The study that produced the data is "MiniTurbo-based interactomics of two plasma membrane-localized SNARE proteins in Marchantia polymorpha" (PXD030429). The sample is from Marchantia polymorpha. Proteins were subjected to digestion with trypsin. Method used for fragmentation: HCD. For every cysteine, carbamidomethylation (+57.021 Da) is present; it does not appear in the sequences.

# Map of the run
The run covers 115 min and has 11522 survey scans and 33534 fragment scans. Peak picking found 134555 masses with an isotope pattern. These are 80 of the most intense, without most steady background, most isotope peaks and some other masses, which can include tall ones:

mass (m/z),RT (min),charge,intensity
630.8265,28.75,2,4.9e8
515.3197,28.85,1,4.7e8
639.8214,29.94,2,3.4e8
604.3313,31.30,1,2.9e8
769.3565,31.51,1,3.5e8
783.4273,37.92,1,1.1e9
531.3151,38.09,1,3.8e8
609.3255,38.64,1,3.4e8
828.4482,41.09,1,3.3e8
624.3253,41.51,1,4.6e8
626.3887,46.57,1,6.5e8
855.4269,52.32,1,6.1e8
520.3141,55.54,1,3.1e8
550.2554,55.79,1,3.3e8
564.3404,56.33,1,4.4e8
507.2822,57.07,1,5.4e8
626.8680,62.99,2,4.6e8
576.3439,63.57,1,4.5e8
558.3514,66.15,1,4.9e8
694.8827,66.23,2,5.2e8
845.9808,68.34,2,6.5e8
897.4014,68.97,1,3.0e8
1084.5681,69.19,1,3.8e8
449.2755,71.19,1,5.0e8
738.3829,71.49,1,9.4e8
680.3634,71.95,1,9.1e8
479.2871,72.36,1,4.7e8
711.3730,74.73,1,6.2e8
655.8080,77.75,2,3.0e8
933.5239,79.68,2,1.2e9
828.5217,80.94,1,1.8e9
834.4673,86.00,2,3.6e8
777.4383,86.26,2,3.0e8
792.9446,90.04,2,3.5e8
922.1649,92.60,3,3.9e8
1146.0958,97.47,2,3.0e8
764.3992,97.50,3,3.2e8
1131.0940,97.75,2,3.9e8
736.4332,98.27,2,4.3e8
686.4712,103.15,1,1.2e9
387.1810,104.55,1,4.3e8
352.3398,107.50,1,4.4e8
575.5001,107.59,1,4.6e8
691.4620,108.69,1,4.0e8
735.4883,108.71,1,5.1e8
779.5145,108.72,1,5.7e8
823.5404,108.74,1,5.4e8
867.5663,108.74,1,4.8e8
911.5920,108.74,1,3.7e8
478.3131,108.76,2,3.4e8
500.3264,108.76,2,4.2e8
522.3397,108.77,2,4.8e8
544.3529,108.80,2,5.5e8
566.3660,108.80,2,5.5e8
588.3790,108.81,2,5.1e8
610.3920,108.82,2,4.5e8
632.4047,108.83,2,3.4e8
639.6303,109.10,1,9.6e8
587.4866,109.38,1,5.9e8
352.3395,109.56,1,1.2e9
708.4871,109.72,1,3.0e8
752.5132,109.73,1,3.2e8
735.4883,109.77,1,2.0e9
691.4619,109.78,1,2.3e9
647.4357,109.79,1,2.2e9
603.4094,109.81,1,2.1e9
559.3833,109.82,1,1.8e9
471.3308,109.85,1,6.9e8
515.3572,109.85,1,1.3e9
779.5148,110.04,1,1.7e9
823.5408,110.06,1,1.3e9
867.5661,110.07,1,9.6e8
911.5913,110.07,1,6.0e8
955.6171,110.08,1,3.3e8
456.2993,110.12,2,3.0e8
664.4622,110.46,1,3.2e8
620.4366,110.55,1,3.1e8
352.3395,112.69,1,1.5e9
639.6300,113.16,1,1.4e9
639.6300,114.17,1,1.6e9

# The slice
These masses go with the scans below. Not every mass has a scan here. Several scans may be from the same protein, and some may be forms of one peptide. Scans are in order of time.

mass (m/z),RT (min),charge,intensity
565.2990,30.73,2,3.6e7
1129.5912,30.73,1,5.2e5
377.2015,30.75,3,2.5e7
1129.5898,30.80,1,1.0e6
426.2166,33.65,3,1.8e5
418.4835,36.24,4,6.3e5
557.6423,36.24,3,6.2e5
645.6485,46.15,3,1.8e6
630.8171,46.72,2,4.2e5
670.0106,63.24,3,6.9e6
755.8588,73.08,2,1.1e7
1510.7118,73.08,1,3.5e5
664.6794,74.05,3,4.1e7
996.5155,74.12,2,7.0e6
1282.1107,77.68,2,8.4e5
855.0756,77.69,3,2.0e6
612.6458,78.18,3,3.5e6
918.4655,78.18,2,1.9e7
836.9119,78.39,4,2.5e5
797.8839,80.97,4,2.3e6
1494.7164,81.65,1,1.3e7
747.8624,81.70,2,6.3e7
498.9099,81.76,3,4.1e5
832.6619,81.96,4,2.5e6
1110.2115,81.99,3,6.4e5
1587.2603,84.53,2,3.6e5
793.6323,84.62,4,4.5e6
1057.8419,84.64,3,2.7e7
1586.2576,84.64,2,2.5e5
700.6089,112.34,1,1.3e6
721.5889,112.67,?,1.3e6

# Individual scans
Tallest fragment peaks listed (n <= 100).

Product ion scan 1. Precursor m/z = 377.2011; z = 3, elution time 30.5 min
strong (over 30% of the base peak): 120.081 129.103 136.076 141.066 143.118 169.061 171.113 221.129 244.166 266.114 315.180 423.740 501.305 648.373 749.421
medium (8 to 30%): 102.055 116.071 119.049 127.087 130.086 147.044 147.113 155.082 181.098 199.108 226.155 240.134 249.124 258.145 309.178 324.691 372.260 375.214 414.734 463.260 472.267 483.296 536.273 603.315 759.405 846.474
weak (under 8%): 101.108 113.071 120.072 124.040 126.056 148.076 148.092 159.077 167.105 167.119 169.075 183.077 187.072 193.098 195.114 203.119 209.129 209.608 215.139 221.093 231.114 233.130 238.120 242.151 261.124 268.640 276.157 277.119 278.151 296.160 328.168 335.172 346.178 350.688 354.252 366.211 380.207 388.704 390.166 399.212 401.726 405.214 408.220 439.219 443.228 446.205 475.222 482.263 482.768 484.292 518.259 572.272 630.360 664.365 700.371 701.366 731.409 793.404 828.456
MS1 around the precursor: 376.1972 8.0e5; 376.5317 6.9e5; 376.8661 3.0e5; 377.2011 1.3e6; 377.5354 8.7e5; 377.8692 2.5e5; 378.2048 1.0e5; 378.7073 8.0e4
Sequence: EGPPTFEKPK
Reliability: 99%
Source protein: Ribulose bisphosphate carboxylase/oxygenase activase, chloroplastic (AXG93_3242s1460, A0A176WIP6)
Peak annotations:
Imm-K 101.108
a1 102.055
Imm-F 120.081
internal GP-CO 127.087
y1-H2O 129.103
y1-NH3 130.086
y1 147.113
internal GP 155.082
a2 159.077
internal PP-CO 167.119
b2-H2O 169.061
internal PT-CO 171.113
internal PT-H2O 181.098
b2 187.072
internal PP 195.114
internal PT 199.108
internal TF-CO 221.129
y2-H2O 226.155
internal TF-H2O 231.114
internal EK-H2O 240.134
y4-H2O 2+ 242.151
y2 244.166
internal TF 249.124
internal EK 258.145
b3-H2O 266.114
internal FE 277.119
internal PPT-H2O 278.151
internal PPT 296.160
y8 3+ 315.180
y5 2+ 324.691
internal PTF-H2O 328.168
internal PTF 346.178
y3-H2O 354.252
y6-H2O 2+ 366.211
y3 372.260
y6 2+ 375.214
internal FEK 405.214
y7-H2O 2+ 414.734
y7 2+ 423.740
internal PPTF 443.228
y8-H2O 2+ 463.260
y8 2+ 472.267
internal PTFE 475.222
y4-H2O 483.296
y4 501.305
internal PPTFE 572.272
internal PTFEK 603.315
y5-H2O 630.360
y5 648.373
internal PPTFEK 700.371
y6-H2O 731.409
y6 749.421
y7-H2O 828.456
y7 846.474

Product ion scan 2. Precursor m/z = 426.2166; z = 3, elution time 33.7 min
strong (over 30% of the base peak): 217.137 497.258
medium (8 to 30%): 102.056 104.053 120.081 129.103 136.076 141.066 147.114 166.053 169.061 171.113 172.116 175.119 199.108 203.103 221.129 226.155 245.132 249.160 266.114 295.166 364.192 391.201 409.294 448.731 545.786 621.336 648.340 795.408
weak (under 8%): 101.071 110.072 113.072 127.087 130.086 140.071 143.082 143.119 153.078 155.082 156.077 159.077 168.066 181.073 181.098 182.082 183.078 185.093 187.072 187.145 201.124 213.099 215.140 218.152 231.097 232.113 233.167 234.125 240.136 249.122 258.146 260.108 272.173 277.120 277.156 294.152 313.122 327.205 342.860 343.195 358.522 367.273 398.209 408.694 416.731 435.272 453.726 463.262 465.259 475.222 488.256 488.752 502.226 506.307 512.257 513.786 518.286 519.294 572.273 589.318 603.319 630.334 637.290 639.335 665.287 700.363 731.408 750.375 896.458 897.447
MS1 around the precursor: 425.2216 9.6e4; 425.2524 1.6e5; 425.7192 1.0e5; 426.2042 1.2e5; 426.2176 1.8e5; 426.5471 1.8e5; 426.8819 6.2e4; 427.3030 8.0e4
Against scan 1, this peptide measures about 147.05 Da heavier. Shared peaks include that scan's b2. Moved by the same mass, divided by the ion's charge: that scan's y1 to 294.152 (y2 here), y3 to 519.294 (y4 here), y4 to 648.340 (y5 here), y5 to 795.408 (y6 here), y5 2+ to 398.209 (y6 2+ here).
Sequence: EGPPTFEKPKM[Oxidation]
Reliability: 90%
Source protein: Ribulose bisphosphate carboxylase/oxygenase activase, chloroplastic (AXG93_3242s1460, A0A176WIP6)
Peak annotations:
a1 102.056
Imm-M 104.053
Imm-F 120.081
a2 159.077
y1 166.053
b2-H2O 169.061
b2 187.072
b3-H2O 266.114
y2-NH3 277.120
y2 294.152
y3-CH4SO 327.205
y9 3+ 364.192
y3 391.201
y6 2+ 398.209
y7-CH4SO 2+ 416.731
y7 2+ 448.731
y8-CH4SO 2+ 465.259
internal PTFE 475.222
y8-H2O 2+ 488.256
y8-NH3 2+ 488.752
y8 2+ 497.258
y9-CH4SO 2+ 513.786
y4 519.294
y9 2+ 545.786
internal PPTFE 572.273
internal PTFEK 603.319
y5-H2O 630.334
y5 648.340
y6-CH4SO 731.408
y6 795.408
y7 896.458

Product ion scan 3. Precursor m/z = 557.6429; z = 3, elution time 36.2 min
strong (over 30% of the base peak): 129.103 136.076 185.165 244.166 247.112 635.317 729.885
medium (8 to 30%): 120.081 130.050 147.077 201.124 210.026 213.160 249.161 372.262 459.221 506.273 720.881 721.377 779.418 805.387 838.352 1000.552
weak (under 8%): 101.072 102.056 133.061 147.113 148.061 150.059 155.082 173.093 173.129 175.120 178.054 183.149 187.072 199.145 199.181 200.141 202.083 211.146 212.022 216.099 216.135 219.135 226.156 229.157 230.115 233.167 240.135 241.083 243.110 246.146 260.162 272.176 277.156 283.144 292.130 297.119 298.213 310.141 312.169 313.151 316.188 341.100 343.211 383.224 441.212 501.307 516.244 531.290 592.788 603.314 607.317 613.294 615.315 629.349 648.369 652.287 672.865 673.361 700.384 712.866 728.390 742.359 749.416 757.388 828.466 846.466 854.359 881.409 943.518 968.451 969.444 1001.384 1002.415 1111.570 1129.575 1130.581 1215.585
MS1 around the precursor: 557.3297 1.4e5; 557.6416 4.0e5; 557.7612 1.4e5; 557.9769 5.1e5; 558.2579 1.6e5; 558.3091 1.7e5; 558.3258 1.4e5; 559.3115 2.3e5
Against scan 1, the neutral mass is about 541.33 Da heavier. Shared peaks include that scan's y1, y2, y3, y4, y5, y6 and y7. Shifted by that mass: that scan's b2 to 728.390 (b7 here).
Sequence: LVNSKEGPPTFEKPK
Reliability: 99%
Source protein: Ribulose bisphosphate carboxylase/oxygenase activase, chloroplastic (AXG93_3242s1460, A0A176WIP6)
Peak annotations:
Imm-E 102.056
Imm-F 120.081
y1-H2O 129.103
y1 147.113
a2 185.165
b2 213.160
y2-H2O 226.156
y2 244.166
y3 372.262
internal NSKE 459.221
y4 501.307
internal PTFEK 603.314
y11 2+ 629.349
y5 648.369
y12 2+ 672.865
y12 2+ iso1 673.361
y13-H2O 2+ 720.881
y13-NH3 2+ 721.377
b7 728.390
y13 2+ 729.885
y6 749.416
y14 2+ 779.418
y7-H2O 828.466
y7 846.466
y8 943.518
y9 1000.552
y10-H2O 1111.570
y10 1129.575
y10 iso1 1130.581

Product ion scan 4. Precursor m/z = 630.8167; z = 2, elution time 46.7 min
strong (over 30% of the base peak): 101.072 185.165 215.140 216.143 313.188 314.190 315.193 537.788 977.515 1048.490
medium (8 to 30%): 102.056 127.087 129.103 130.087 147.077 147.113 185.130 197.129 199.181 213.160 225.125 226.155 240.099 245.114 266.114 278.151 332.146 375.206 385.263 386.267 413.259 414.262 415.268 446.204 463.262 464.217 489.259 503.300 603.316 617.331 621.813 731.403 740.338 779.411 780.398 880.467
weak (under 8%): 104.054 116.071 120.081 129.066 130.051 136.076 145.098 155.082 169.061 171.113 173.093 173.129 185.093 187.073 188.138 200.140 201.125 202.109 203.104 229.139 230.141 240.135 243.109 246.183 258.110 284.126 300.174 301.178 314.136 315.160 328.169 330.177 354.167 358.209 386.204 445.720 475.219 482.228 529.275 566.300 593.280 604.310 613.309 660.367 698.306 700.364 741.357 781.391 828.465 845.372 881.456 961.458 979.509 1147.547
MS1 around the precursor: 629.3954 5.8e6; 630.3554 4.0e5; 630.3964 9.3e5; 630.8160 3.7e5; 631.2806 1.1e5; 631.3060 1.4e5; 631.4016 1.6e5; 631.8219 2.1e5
Against scan 2, the neutral mass is about 16.01 Da lighter. Recurring here: scan 2's b2. Moved by the same mass, divided by the ion's charge: scan 2's y2 to 278.151, y6 to 779.411, y7 to 880.467, y8 2+ to 489.259, y9 2+ to 537.788.
Sequence: EGPPTFEKPKM
Reliability: 99%
Source protein: Ribulose bisphosphate carboxylase/oxygenase activase, chloroplastic (AXG93_3242s1460, A0A176WIP6)
Peak annotations:
a1 102.056
Imm-M 104.054
Imm-F 120.081
b2-H2O 169.061
b2 187.073
b3-H2O 266.114
y2 278.151
b3 284.126
y3 375.206
b5-H2O 464.217
internal PTFE 475.219
b5 482.228
y8 2+ 489.259
y4 503.300
y9-NH3 2+ 529.275
y9 2+ 537.788
y10 2+ 566.300
internal PTFEK 603.316
p-H2O 2+ 621.813
internal PPTFEK 700.364
b7-H2O 740.338
y6 779.411
y7 880.467
y8 977.515

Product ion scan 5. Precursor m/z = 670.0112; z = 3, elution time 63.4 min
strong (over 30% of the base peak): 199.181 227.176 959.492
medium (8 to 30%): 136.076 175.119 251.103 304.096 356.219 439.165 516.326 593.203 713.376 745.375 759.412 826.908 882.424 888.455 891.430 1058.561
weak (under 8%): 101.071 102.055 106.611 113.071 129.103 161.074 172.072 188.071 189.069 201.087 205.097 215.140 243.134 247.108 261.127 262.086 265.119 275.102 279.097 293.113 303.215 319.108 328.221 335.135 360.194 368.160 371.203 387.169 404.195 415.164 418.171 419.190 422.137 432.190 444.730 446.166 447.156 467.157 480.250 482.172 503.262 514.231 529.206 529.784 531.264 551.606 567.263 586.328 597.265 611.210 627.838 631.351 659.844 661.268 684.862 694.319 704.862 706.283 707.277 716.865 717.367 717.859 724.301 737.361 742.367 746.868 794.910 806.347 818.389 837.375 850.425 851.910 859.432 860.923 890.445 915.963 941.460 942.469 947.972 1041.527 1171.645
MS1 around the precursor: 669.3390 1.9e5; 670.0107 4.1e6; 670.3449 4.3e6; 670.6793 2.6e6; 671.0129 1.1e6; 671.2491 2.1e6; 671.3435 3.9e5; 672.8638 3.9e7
Sequence: LLEYGNM[Oxidation]LVAEQDNVKR
Reliability: 99%
Source protein: Ribulose bisphosphate carboxylase/oxygenase activase, chloroplastic (AXG93_3242s1460, A0A176WIP6)
Peak annotations:
Imm-Q 101.071
Imm-E 102.055
Imm-Y 136.076
internal GN 172.072
y1 175.119
a2 199.181
internal AE 201.087
internal LE-CO 215.140
b2 227.176
internal LE 243.134
internal M[Oxidation]L 261.127
internal NM[Oxidation] 262.086
internal EY-CO 265.119
internal EY-H2O 275.102
internal EY 293.113
y2 303.215
internal GNM[Oxidation] 319.108
a3 328.221
internal YGN 335.135
b3 356.219
internal M[Oxidation]LV 360.194
y6-H2O 2+ 371.203
internal GNM[Oxidation]L 432.190
y7 2+ 444.730
y8 2+ 480.250
internal YGNM[Oxidation] 482.172
y4 516.326
y9 2+ 529.784
y14 3+ 551.606
y10 2+ 586.328
y5 631.351
y11 2+ 659.844
y12-CH4SO 2+ 684.862
y13-CH4SO 2+ 713.376
y12 2+ 716.865
y12 2+ iso1 717.367
y13 2+ 745.375
y6 759.412
y14-CH4SO 2+ 794.910
y14-NH3 2+ 818.389
y14 2+ 826.908
b7 837.375
y15-CH4SO 2+ 859.432
y15-H2O 2+ 882.424
y7 888.455
y15 2+ 891.430
y8-NH3 942.469
y16 2+ 947.972
y8 959.492
y9-NH3 1041.527
y9 1058.561
y10 1171.645

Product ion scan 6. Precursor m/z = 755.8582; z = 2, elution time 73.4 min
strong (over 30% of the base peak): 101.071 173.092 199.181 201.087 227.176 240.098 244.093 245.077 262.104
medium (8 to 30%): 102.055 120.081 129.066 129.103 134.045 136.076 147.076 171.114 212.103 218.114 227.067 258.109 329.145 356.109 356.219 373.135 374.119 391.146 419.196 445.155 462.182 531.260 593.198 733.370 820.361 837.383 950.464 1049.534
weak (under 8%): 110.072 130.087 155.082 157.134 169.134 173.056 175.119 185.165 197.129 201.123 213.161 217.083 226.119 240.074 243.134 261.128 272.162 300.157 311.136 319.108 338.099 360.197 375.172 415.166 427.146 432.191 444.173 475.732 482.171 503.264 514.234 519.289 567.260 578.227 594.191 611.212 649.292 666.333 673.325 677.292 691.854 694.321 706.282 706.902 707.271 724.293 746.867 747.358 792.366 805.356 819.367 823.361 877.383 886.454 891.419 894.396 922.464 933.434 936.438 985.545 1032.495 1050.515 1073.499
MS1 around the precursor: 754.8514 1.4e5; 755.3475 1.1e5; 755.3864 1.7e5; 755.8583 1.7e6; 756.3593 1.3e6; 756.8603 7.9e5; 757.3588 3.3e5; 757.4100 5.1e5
Relative to scan 5, this peptide measures about 497.31 Da lighter. The peaks in common include scan 5's b2, b3 and b7. Moved by the same mass: scan 5's y5 to 134.045 (y1 here), y6 to 262.104 (y2 here), y7 to 391.146 (y3 here), y8 to 462.182 (y4 here).
Sequence: LLEYGNM[Oxidation]LVAEQD
Reliability: 99%
Source protein: Ribulose bisphosphate carboxylase/oxygenase activase, chloroplastic (AXG93_3242s1460, A0A176WIP6)
Peak annotations:
Imm-Q 101.071
Imm-E 102.055
y1 134.045
Imm-Y 136.076
internal VA 171.114
internal AE-CO 173.092
internal LV-CO 185.165
a2 199.181
internal AE 201.087
internal LV 213.161
b2 227.176
internal EQ-H2O 240.098
internal LE 243.134
y2-H2O 244.093
y2-NH3 245.077
internal EQ 258.109
internal M[Oxidation]L 261.128
y2 262.104
internal VAE 300.157
internal AEQ-H2O 311.136
internal GNM[Oxidation] 319.108
internal AEQ 329.145
b3 356.219
internal M[Oxidation]LV 360.197
y3-H2O 373.135
y3-NH3 374.119
internal NM[Oxidation]L 375.172
y3 391.146
internal GNM[Oxidation]L 432.191
y4-H2O 444.173
y4-NH3 445.155
y4 462.182
internal YGNM[Oxidation] 482.171
b6-NH3 673.325
b7-H2O 819.367
b7-NH3 820.361
b7 837.383
b8-NH3 933.434
b8 950.464
b9 1049.534

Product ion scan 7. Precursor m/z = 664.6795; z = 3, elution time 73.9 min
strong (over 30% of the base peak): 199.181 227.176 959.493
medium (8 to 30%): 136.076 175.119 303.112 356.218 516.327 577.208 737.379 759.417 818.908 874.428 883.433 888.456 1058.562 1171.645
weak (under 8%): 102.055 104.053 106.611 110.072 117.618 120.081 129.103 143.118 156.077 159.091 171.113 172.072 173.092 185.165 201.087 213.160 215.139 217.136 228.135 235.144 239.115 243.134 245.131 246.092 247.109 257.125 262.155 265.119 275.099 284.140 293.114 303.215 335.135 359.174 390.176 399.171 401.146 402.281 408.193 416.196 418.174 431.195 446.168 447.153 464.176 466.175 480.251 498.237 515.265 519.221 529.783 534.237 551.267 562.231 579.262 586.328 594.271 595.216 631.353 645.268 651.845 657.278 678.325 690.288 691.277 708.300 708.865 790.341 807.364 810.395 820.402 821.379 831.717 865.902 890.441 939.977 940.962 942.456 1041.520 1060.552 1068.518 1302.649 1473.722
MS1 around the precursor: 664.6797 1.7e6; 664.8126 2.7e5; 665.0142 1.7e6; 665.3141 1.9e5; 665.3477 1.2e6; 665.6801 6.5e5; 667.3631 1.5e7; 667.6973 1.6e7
Compared with scan 5, this peptide measures about 16.00 Da lighter. The peaks in common include that scan's y6, y7, y8, y8 2+, y9, y9 2+, y10 and y10 2+. Moved by the same mass, divided by the ion's charge: that scan's b7 to 821.379, y11 2+ to 651.845, y12 2+ to 708.865, y13 2+ to 737.379, y14 2+ to 818.908.
Sequence: LLEYGNMLVAEQDNVKR
Reliability: 99%
Source protein: Ribulose bisphosphate carboxylase/oxygenase activase, chloroplastic (AXG93_3242s1460, A0A176WIP6)
Peak annotations:
Imm-E 102.055
Imm-M 104.053
Imm-Y 136.076
internal VA-CO 143.118
internal VA 171.113
internal GN 172.072
internal AE-CO 173.092
y1 175.119
internal LV-CO 185.165
a2 199.181
internal AE 201.087
internal LV 213.160
internal LE-CO 215.139
internal ML-CO 217.136
b2 227.176
internal LE 243.134
internal ML 245.131
internal NM 246.092
internal EY-CO 265.119
internal EY 293.114
internal GNM 303.112
y2 303.215
internal YGN 335.135
b3 356.218
internal NML 359.174
y3 402.281
internal GNML 416.196
internal EYGN 464.176
internal YGNM 466.175
y8 2+ 480.251
y4 516.327
y9 2+ 529.783
y10 2+ 586.328
y5 631.353
y11 2+ 651.845
y12 2+ 708.865
y13 2+ 737.379
y6 759.417
y14-NH3 2+ 810.395
y14 2+ 818.908
b7 821.379
y15-H2O 2+ 874.428
y15 2+ 883.433
y7 888.456
y16 2+ 939.977
y8-NH3 942.456
y8 959.493
y9 1058.562
y10 1171.645

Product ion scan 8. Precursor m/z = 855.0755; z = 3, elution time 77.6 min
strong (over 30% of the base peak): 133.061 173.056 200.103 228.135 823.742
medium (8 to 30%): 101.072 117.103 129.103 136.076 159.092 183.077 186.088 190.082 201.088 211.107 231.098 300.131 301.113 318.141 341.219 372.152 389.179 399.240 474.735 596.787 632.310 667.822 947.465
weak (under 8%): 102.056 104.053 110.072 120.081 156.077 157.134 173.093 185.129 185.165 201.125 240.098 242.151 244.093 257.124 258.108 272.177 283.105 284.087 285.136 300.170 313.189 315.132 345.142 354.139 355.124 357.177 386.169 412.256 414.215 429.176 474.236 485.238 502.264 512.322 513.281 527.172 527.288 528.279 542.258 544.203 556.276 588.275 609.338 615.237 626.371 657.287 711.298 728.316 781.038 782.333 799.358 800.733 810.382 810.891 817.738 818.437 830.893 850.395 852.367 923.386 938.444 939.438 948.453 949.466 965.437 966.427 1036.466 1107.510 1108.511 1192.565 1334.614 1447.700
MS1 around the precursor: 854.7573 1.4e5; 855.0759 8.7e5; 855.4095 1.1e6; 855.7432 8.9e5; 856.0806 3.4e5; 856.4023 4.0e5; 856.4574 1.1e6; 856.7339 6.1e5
Sequence: VQLADKYMNEAALGDANADAIAQGN
Reliability: 99%
Source protein: Ribulose bisphosphate carboxylase/oxygenase activase, chloroplastic (AXG93_3242s1460, A0A176WIP6)
Peak annotations:
Imm-Q 101.072
Imm-E 102.056
Imm-M 104.053
y1 133.061
Imm-Y 136.076
y2-NH3 173.056
y2 190.082
b2-NH3 211.107
b2 228.135
internal ALG 242.151
internal GDA 244.093
internal ANA 257.124
internal ADA 258.108
y3-H2O 300.131
y3-NH3 301.113
internal QLA 313.189
internal NEA 315.132
y3 318.141
b3 341.219
internal ALGD 357.177
y4-NH3 372.152
internal NEAA 386.169
y4 389.179
b4 412.256
y5-NH3 485.238
y5 502.264
b5 527.288
y6-NH3 556.276
b10-NH3 2+ 588.275
b10 2+ 596.787
b11 2+ 632.310
b12 2+ 667.822
b15 2+ 810.382
b15 2+ iso1 810.891
b7 818.437
b18 2+ 938.444
b10 1192.565

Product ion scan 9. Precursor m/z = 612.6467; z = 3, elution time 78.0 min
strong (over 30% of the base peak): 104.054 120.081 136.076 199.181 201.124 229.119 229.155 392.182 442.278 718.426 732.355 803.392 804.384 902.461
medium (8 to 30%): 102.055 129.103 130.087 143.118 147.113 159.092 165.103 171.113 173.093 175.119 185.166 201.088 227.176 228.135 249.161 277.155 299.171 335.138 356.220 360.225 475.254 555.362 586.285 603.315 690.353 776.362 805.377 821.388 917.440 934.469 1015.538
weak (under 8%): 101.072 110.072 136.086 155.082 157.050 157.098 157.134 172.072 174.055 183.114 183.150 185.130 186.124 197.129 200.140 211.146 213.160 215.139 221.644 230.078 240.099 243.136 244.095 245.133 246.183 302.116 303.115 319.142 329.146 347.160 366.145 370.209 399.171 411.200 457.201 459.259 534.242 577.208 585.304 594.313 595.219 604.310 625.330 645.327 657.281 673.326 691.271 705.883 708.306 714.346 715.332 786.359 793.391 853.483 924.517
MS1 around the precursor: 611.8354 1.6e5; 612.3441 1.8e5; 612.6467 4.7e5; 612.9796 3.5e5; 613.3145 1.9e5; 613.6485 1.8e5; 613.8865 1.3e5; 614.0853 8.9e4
Against scan 7, the neutral mass is about 156.10 Da lighter. Shared peaks include that scan's b2, b3 and b7. Moved by the same mass: that scan's y2 to 147.113 (y1 here), y3 to 246.183 (y2 here), y4 to 360.225 (y3 here), y5 to 475.254 (y4 here), y6 to 603.315 (y5 here).
Sequence: LLEYGNMLVAEQDNVK
Reliability: 99%
Source protein: Ribulose bisphosphate carboxylase/oxygenase activase, chloroplastic (AXG93_3242s1460, A0A176WIP6)
Peak annotations:
Imm-Q 101.072
Imm-E 102.055
Imm-M 104.054
y1-H2O 129.103
y1-NH3 130.087
Imm-Y 136.076
internal VA-CO 143.118
y1 147.113
internal VA 171.113
internal GN 172.072
internal AE-CO 173.093
internal LV-CO 185.166
a2 199.181
internal AE 201.088
internal LV 213.160
internal LE-CO 215.139
b2 227.176
y2-NH3 229.155
internal DN 230.078
internal LE 243.136
internal QD 244.095
internal ML 245.133
y2 246.183
internal GNM 303.115
internal AEQ 329.146
internal YGN 335.138
b3 356.220
y3 360.225
y4 475.254
y5-H2O 585.304
y5-NH3 586.285
y5 603.315
b6-NH3 673.326
b6 690.353
y6-H2O 714.346
y6-NH3 715.332
y6 732.355
y7-NH3 786.359
a7 793.391
y7 803.392
y14 2+ 805.377
b7 821.388
y8 902.461
b8-NH3 917.440
b8 934.469
y9 1015.538

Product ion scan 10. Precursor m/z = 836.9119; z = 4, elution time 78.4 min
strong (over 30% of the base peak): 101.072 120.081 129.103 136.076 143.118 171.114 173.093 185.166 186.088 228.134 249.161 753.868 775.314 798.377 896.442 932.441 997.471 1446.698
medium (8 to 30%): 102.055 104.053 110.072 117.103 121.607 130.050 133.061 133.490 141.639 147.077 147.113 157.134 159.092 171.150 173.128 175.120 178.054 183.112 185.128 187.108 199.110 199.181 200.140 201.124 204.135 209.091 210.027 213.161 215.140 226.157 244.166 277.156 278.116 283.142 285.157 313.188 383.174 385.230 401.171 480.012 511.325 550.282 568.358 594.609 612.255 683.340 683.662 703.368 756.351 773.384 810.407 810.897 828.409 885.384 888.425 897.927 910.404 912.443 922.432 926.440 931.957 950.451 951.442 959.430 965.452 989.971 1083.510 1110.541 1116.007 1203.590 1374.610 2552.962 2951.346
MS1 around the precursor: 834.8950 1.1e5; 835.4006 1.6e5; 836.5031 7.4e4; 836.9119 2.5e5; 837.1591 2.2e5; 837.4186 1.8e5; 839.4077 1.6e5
Sequence: RVQLADKYM[Oxidation]NEAALGDANADAIAQGNFFEGK with an M+1 precursor
Reliability: 85%
Source protein: Ribulose bisphosphate carboxylase/oxygenase activase, chloroplastic (AXG93_3242s1460, A0A176WIP6)
Peak annotations:
Imm-Q 101.072
Imm-E 102.055
Imm-M 104.053
Imm-F 120.081
y1-H2O 129.103
Imm-Y 136.076
y1 147.113
y2-NH3 187.108
y2 204.135
b4 2+ 249.161
internal QLA 313.188
b5 568.358
b19 3+ 683.340
b13 2+ 753.868
y7 798.377
b14 2+ 810.407
b16 2+ 896.442
y8 926.440
b17 2+ 931.957
y9 997.471
y10 1110.541

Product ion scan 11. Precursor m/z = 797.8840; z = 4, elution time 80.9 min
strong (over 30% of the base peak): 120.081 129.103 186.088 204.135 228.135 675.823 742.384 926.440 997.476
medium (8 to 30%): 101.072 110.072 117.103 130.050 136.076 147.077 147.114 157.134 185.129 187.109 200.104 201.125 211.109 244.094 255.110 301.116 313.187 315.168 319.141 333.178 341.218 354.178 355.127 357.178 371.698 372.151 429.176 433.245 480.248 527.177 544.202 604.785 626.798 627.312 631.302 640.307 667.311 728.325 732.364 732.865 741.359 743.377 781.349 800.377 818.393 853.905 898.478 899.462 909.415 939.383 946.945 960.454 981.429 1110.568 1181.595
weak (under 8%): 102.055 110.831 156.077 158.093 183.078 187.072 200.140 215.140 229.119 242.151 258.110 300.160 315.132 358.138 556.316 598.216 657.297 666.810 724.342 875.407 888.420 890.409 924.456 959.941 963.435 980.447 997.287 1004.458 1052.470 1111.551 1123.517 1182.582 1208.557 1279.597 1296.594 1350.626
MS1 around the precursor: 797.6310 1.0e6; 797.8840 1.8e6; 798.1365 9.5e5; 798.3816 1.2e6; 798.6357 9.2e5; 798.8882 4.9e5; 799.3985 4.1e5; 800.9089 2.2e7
Sequence: VQLADKYM[Oxidation]NEAALGDANADAIAQGNFFEGK with an M+1 precursor
Reliability: 90%
Close rivals: VQLADKYM[Oxidation]NEAALGDAN[Deamidated]ADAIAQGNFFEGK (confidence 5%)
The 1 Da shift has two readings: isotope or deamidation.
Source protein: Ribulose bisphosphate carboxylase/oxygenase activase, chloroplastic (AXG93_3242s1460, A0A176WIP6)
Peak annotations for the leading candidate:
Imm-Q 101.072
Imm-E 102.055
Imm-F 120.081
y1-H2O 129.103
Imm-Y 136.076
y1 147.114
internal LA-CO 157.134
internal AN-CO 158.093
internal LA 185.129
internal AN 186.088
internal AD 187.072
y2-NH3 187.109
internal AQ 200.104
a2 200.140
y2 204.135
b2-NH3 211.109
b2 228.135
internal QL 242.151
internal NE 244.094
internal ADA 258.110
internal DAN 301.116
internal QLA 313.187
internal NEA 315.132
y3-H2O 315.168
internal GNF 319.141
y3 333.178
b3 341.218
internal ALGD 357.178
internal GDAN 358.138
internal DANA 372.151
y4 480.248
b10 2+ 604.785
y5 627.312
b11-H2O 2+ 631.302
b11 2+ 640.307
b12-H2O 2+ 666.810
b12-NH3 2+ 667.311
b12 2+ 675.823
y6-NH3 724.342
b13 2+ 732.364
b13 2+ iso1 732.865
y6 741.359
y7-NH3 781.349
b15 2+ 818.393
b16 2+ 853.905
y8-NH3 909.415
y8 926.440
y9-NH3 980.447
y9 997.476
y10 1110.568
y11 1181.595
b10 1208.557
b11 1279.597
b12 1350.626

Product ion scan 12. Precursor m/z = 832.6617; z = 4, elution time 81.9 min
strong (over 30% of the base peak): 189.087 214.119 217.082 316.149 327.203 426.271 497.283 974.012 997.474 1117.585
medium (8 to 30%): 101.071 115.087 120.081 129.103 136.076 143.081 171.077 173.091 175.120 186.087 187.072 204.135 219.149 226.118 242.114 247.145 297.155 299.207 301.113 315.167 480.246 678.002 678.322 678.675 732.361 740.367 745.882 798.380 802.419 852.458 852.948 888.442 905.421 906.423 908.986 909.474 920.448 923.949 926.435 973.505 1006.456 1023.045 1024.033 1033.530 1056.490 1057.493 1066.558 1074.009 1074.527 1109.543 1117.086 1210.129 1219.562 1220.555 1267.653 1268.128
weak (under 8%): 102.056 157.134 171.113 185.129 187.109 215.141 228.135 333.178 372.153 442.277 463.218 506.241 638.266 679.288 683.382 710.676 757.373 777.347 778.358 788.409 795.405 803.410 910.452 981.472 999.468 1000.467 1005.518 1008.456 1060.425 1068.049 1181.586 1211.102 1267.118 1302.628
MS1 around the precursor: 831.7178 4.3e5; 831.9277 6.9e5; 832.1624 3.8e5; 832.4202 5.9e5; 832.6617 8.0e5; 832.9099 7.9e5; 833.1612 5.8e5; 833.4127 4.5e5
Sequence: RVQLADKYMNEAALGDANADAIAQGNFFEGK
Reliability: 90%
Source protein: Ribulose bisphosphate carboxylase/oxygenase activase, chloroplastic (AXG93_3242s1460, A0A176WIP6)
Peak annotations:
Imm-Q 101.071
Imm-E 102.056
b2-NH3 2+ 120.081
y1-H2O 129.103
Imm-Y 136.076
y2-NH3 187.109
y2 204.135
internal DAN 301.113
y3-H2O 315.167
y3-NH3 316.149
y3 333.178
internal DANA 372.153
y4-NH3 463.218
y4 480.246
b19 3+ 678.002
b6 683.382
b13 2+ 745.882
y7 798.380
b14 2+ 802.419
b16 2+ 888.442
b17 2+ 923.949
y8 926.435
y20-H2O 2+ 981.472
y9 997.474
b20 2+ 1074.009
b21 2+ 1109.543
y11 1181.586

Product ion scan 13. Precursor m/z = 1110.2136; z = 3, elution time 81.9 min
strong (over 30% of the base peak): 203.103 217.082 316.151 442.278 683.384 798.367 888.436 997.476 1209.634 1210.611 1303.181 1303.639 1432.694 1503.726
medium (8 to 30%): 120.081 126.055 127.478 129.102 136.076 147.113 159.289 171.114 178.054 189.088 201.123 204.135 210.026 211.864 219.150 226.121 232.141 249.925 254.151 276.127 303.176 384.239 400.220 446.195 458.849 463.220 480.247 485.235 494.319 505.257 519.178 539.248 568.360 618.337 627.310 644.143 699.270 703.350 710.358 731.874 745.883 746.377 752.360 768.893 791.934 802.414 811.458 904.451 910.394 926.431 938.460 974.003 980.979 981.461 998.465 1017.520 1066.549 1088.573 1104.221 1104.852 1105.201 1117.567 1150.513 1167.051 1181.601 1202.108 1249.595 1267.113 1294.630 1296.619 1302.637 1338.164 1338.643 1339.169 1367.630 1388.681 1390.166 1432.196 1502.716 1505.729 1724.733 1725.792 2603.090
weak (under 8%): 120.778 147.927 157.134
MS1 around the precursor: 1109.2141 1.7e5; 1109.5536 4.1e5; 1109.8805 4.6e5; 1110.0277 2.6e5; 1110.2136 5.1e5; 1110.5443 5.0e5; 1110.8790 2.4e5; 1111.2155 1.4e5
Sequence: RVQLADKYMNEAALGDANADAIAQGNFFEGK with an M+1 precursor
Reliability: 90%
Close rivals: RVQLADKYMNEAALGDAN[Deamidated]ADAIAQGNFFEGK (confidence 5%)
The 1 Da shift has two readings: isotope or deamidation.
Source protein: Ribulose bisphosphate carboxylase/oxygenase activase, chloroplastic (AXG93_3242s1460, A0A176WIP6)
Peak annotations for the leading candidate:
Imm-F 120.081
y1-H2O 129.102
Imm-Y 136.076
y1 147.113
y2 204.135
y3-NH3 316.151
b3 384.239
y4-NH3 463.220
y4 480.247
b5 568.360
y5 627.310
b6 683.384
b12 2+ 710.358
b13 2+ 745.883
y7 798.367
b14 2+ 802.414
b16 2+ 888.436
y8 926.431
b18 2+ 980.979
y20-H2O 2+ 981.461
y9 997.476
b9-NH3 1088.573
y11 1181.601
y12 1296.619

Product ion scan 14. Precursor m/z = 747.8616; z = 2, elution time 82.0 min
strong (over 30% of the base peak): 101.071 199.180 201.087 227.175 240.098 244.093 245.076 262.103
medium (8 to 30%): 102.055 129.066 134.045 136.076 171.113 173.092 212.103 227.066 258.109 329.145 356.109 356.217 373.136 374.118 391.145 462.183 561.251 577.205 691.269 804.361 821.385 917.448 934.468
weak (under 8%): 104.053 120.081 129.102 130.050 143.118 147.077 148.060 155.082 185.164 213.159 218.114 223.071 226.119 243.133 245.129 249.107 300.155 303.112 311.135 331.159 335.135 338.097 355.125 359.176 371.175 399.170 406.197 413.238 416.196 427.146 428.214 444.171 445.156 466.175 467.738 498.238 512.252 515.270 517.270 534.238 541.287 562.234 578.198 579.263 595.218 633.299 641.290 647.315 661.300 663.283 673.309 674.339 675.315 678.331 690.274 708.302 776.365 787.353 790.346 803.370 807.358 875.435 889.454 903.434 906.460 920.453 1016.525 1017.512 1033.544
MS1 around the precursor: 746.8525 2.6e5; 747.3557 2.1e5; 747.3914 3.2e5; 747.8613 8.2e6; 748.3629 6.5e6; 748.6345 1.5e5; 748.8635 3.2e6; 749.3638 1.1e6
Relative to scan 6, this peptide measures about 15.99 Da lighter. The peaks in common include that scan's b2, b3, y1, y2, y3 and y4. Shifted by that mass: that scan's b7 to 821.385, b8 to 934.468, b9 to 1033.544.
Sequence: LLEYGNMLVAEQD
Reliability: 99%
Source protein: Ribulose bisphosphate carboxylase/oxygenase activase, chloroplastic (AXG93_3242s1460, A0A176WIP6)
Peak annotations:
Imm-Q 101.071
Imm-E 102.055
Imm-M 104.053
y1 134.045
Imm-Y 136.076
internal VA-CO 143.118
internal VA 171.113
internal AE-CO 173.092
internal LV-CO 185.164
a2 199.180
internal AE 201.087
internal LV 213.159
b2 227.175
internal EQ-H2O 240.098
internal LE 243.133
y2-H2O 244.093
y2-NH3 245.076
internal EQ 258.109
y2 262.103
internal VAE 300.155
internal GNM 303.112
internal AEQ-H2O 311.135
internal AEQ 329.145
internal YGN 335.135
b3 356.217
internal NML 359.176
y3-H2O 373.136
y3-NH3 374.118
y3 391.145
internal LEY 406.197
internal LVAE 413.238
internal GNML 416.196
internal VAEQ 428.214
y4-H2O 444.171
y4-NH3 445.156
y4 462.183
internal YGNM 466.175
y5 561.251
y6 674.339
b7-H2O 803.370
b7-NH3 804.361
b7 821.385
b8-NH3 917.448
b8 934.468
b9 1033.544

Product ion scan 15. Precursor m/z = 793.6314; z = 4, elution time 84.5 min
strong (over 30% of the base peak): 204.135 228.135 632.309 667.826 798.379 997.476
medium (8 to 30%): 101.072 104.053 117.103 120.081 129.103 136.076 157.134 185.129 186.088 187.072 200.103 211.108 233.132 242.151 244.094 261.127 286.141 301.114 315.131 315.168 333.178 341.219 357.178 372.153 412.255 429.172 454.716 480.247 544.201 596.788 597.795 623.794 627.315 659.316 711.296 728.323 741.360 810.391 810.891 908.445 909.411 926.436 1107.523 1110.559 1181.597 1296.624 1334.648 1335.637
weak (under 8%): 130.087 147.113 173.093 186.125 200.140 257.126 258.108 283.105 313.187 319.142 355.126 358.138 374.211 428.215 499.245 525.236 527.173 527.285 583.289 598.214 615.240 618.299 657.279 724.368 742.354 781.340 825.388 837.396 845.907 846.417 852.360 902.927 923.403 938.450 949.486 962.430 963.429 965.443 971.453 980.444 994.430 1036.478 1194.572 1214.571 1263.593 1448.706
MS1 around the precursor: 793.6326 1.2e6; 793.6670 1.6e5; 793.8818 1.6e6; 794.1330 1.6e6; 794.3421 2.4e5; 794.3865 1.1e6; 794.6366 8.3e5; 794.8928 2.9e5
Compared with scan 12, this peptide measures about 156.12 Da lighter. The peaks in common include that scan's y2, y3, y4, y7, y8, y9 and y11. Moved by the same mass, divided by the ion's charge: that scan's b13 2+ to 667.826 (b12 2+ here), b14 2+ to 724.368 (b13 2+ here), b16 2+ to 810.391 (b15 2+ here), b17 2+ to 845.907 (b16 2+ here).
Sequence: VQLADKYMNEAALGDANADAIAQGNFFEGK
Reliability: 99%
Source protein: Ribulose bisphosphate carboxylase/oxygenase activase, chloroplastic (AXG93_3242s1460, A0A176WIP6)
Peak annotations:
Imm-Q 101.072
Imm-M 104.053
Imm-F 120.081
y1-H2O 129.103
y1-NH3 130.087
Imm-Y 136.076
y1 147.113
internal LA-CO 157.134
internal LA 185.129
internal AN 186.088
y2-H2O 186.125
internal AD 187.072
internal AQ 200.103
a2 200.140
y2 204.135
b2-NH3 211.108
b2 228.135
internal QL 242.151
internal NE 244.094
internal ANA 257.126
internal ADA 258.108
internal LGD 286.141
internal DAN 301.114
internal QLA 313.187
internal NEA 315.131
y3-H2O 315.168
internal GNF 319.142
y3 333.178
b3 341.219
internal ALGD 357.178
internal GDAN 358.138
internal DANA 372.153
b4 412.255
internal QLAD 428.215
y8-H2O 2+ 454.716
y4 480.247
y9 2+ 499.245
b5 527.285
b10 2+ 596.788
b11-NH3 2+ 623.794
y5 627.315
b11 2+ 632.309
b12-NH3 2+ 659.316
b12 2+ 667.826
b13 2+ 724.368
y6 741.360
y7 798.379
b15 2+ 810.391
b15 2+ iso1 810.891
y16-H2O 2+ 825.388
b16-NH3 2+ 837.396
b16 2+ 845.907
b17 2+ 902.927
y8-NH3 909.411
y8 926.436
b18 2+ 938.450
b8 949.486
y9-NH3 980.444
y9 997.476
y10 1110.559
y11 1181.597
y12 1296.624
b12 1334.648

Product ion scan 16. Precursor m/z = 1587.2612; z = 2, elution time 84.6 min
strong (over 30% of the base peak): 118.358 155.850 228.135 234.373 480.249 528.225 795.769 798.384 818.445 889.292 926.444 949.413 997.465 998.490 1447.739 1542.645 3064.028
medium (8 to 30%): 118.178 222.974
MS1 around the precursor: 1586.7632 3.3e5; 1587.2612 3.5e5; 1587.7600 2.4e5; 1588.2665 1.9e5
Sequence: VQLADKYMNEAALGDANADAIAQGNFFEGK with an M+2 precursor
Reliability: 60%
Source protein: Ribulose bisphosphate carboxylase/oxygenase activase, chloroplastic (AXG93_3242s1460, A0A176WIP6), if the peptide is right
Peak annotations:
b2 228.135
y4 480.249
y7 798.384
b7 818.445
y8 926.444
b13 1447.739

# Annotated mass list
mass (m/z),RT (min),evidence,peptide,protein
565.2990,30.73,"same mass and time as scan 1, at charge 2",EGPPTFEKPK,"Ribulose bisphosphate carboxylase/oxygenase activase, chloroplastic (A0A176WIP6)"
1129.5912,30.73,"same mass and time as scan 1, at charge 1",EGPPTFEKPK,"Ribulose bisphosphate carboxylase/oxygenase activase, chloroplastic (A0A176WIP6)"
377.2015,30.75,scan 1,EGPPTFEKPK,"Ribulose bisphosphate carboxylase/oxygenase activase, chloroplastic (A0A176WIP6)"
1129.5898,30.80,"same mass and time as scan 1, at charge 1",EGPPTFEKPK,"Ribulose bisphosphate carboxylase/oxygenase activase, chloroplastic (A0A176WIP6)"
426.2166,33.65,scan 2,EGPPTFEKPKM[Oxidation],"Ribulose bisphosphate carboxylase/oxygenase activase, chloroplastic (A0A176WIP6)"
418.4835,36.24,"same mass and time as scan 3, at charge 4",LVNSKEGPPTFEKPK,"Ribulose bisphosphate carboxylase/oxygenase activase, chloroplastic (A0A176WIP6)"
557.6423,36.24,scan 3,LVNSKEGPPTFEKPK,"Ribulose bisphosphate carboxylase/oxygenase activase, chloroplastic (A0A176WIP6)"
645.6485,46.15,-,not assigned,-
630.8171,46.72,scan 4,EGPPTFEKPKM,"Ribulose bisphosphate carboxylase/oxygenase activase, chloroplastic (A0A176WIP6)"
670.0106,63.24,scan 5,LLEYGNM[Oxidation]LVAEQDNVKR,"Ribulose bisphosphate carboxylase/oxygenase activase, chloroplastic (A0A176WIP6)"
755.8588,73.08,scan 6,LLEYGNM[Oxidation]LVAEQD,"Ribulose bisphosphate carboxylase/oxygenase activase, chloroplastic (A0A176WIP6)"
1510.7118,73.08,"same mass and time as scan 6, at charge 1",LLEYGNM[Oxidation]LVAEQD,"Ribulose bisphosphate carboxylase/oxygenase activase, chloroplastic (A0A176WIP6)"
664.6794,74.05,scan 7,LLEYGNMLVAEQDNVKR,"Ribulose bisphosphate carboxylase/oxygenase activase, chloroplastic (A0A176WIP6)"
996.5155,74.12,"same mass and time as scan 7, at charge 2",LLEYGNMLVAEQDNVKR,"Ribulose bisphosphate carboxylase/oxygenase activase, chloroplastic (A0A176WIP6)"
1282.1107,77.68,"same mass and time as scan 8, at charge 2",VQLADKYMNEAALGDANADAIAQGN,"Ribulose bisphosphate carboxylase/oxygenase activase, chloroplastic (A0A176WIP6)"
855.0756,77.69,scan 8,VQLADKYMNEAALGDANADAIAQGN,"Ribulose bisphosphate carboxylase/oxygenase activase, chloroplastic (A0A176WIP6)"
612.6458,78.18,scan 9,LLEYGNMLVAEQDNVK,"Ribulose bisphosphate carboxylase/oxygenase activase, chloroplastic (A0A176WIP6)"
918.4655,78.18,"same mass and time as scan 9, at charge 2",LLEYGNMLVAEQDNVK,"Ribulose bisphosphate carboxylase/oxygenase activase, chloroplastic (A0A176WIP6)"
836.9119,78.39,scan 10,RVQLADKYM[Oxidation]NEAALGDANADAIAQGNFFEGK with an M+1 precursor,"Ribulose bisphosphate carboxylase/oxygenase activase, chloroplastic (A0A176WIP6)"
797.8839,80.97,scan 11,VQLADKYM[Oxidation]NEAALGDANADAIAQGNFFEGK with an M+1 precursor,"Ribulose bisphosphate carboxylase/oxygenase activase, chloroplastic (A0A176WIP6)"
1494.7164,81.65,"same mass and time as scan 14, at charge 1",LLEYGNMLVAEQD,"Ribulose bisphosphate carboxylase/oxygenase activase, chloroplastic (A0A176WIP6)"
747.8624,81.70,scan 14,LLEYGNMLVAEQD,"Ribulose bisphosphate carboxylase/oxygenase activase, chloroplastic (A0A176WIP6)"
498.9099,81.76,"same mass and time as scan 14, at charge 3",LLEYGNMLVAEQD,"Ribulose bisphosphate carboxylase/oxygenase activase, chloroplastic (A0A176WIP6)"
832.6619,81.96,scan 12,RVQLADKYMNEAALGDANADAIAQGNFFEGK,"Ribulose bisphosphate carboxylase/oxygenase activase, chloroplastic (A0A176WIP6)"
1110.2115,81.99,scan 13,RVQLADKYMNEAALGDANADAIAQGNFFEGK with an M+1 precursor,"Ribulose bisphosphate carboxylase/oxygenase activase, chloroplastic (A0A176WIP6)"
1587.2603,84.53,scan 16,VQLADKYMNEAALGDANADAIAQGNFFEGK with an M+2 precursor (uncertain),"Ribulose bisphosphate carboxylase/oxygenase activase, chloroplastic (A0A176WIP6), if the peptide is right"
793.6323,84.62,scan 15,VQLADKYMNEAALGDANADAIAQGNFFEGK,"Ribulose bisphosphate carboxylase/oxygenase activase, chloroplastic (A0A176WIP6)"
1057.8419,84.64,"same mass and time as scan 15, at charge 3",VQLADKYMNEAALGDANADAIAQGNFFEGK,"Ribulose bisphosphate carboxylase/oxygenase activase, chloroplastic (A0A176WIP6)"
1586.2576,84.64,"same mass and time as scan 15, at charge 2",VQLADKYMNEAALGDANADAIAQGNFFEGK,"Ribulose bisphosphate carboxylase/oxygenase activase, chloroplastic (A0A176WIP6)"
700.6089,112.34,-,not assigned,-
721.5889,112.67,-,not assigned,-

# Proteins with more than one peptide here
- Scans 1, 2, 3, 4, 5, 6, 7, 8, 9, 10, 11, 12, 13, 14 and 15: 9 peptides of Ribulose bisphosphate carboxylase/oxygenase activase, chloroplastic (AXG93_3242s1460, A0A176WIP6). These scans cover residues 374-389 and 394-440 of its 479 residues. Scan 16 may belong here too.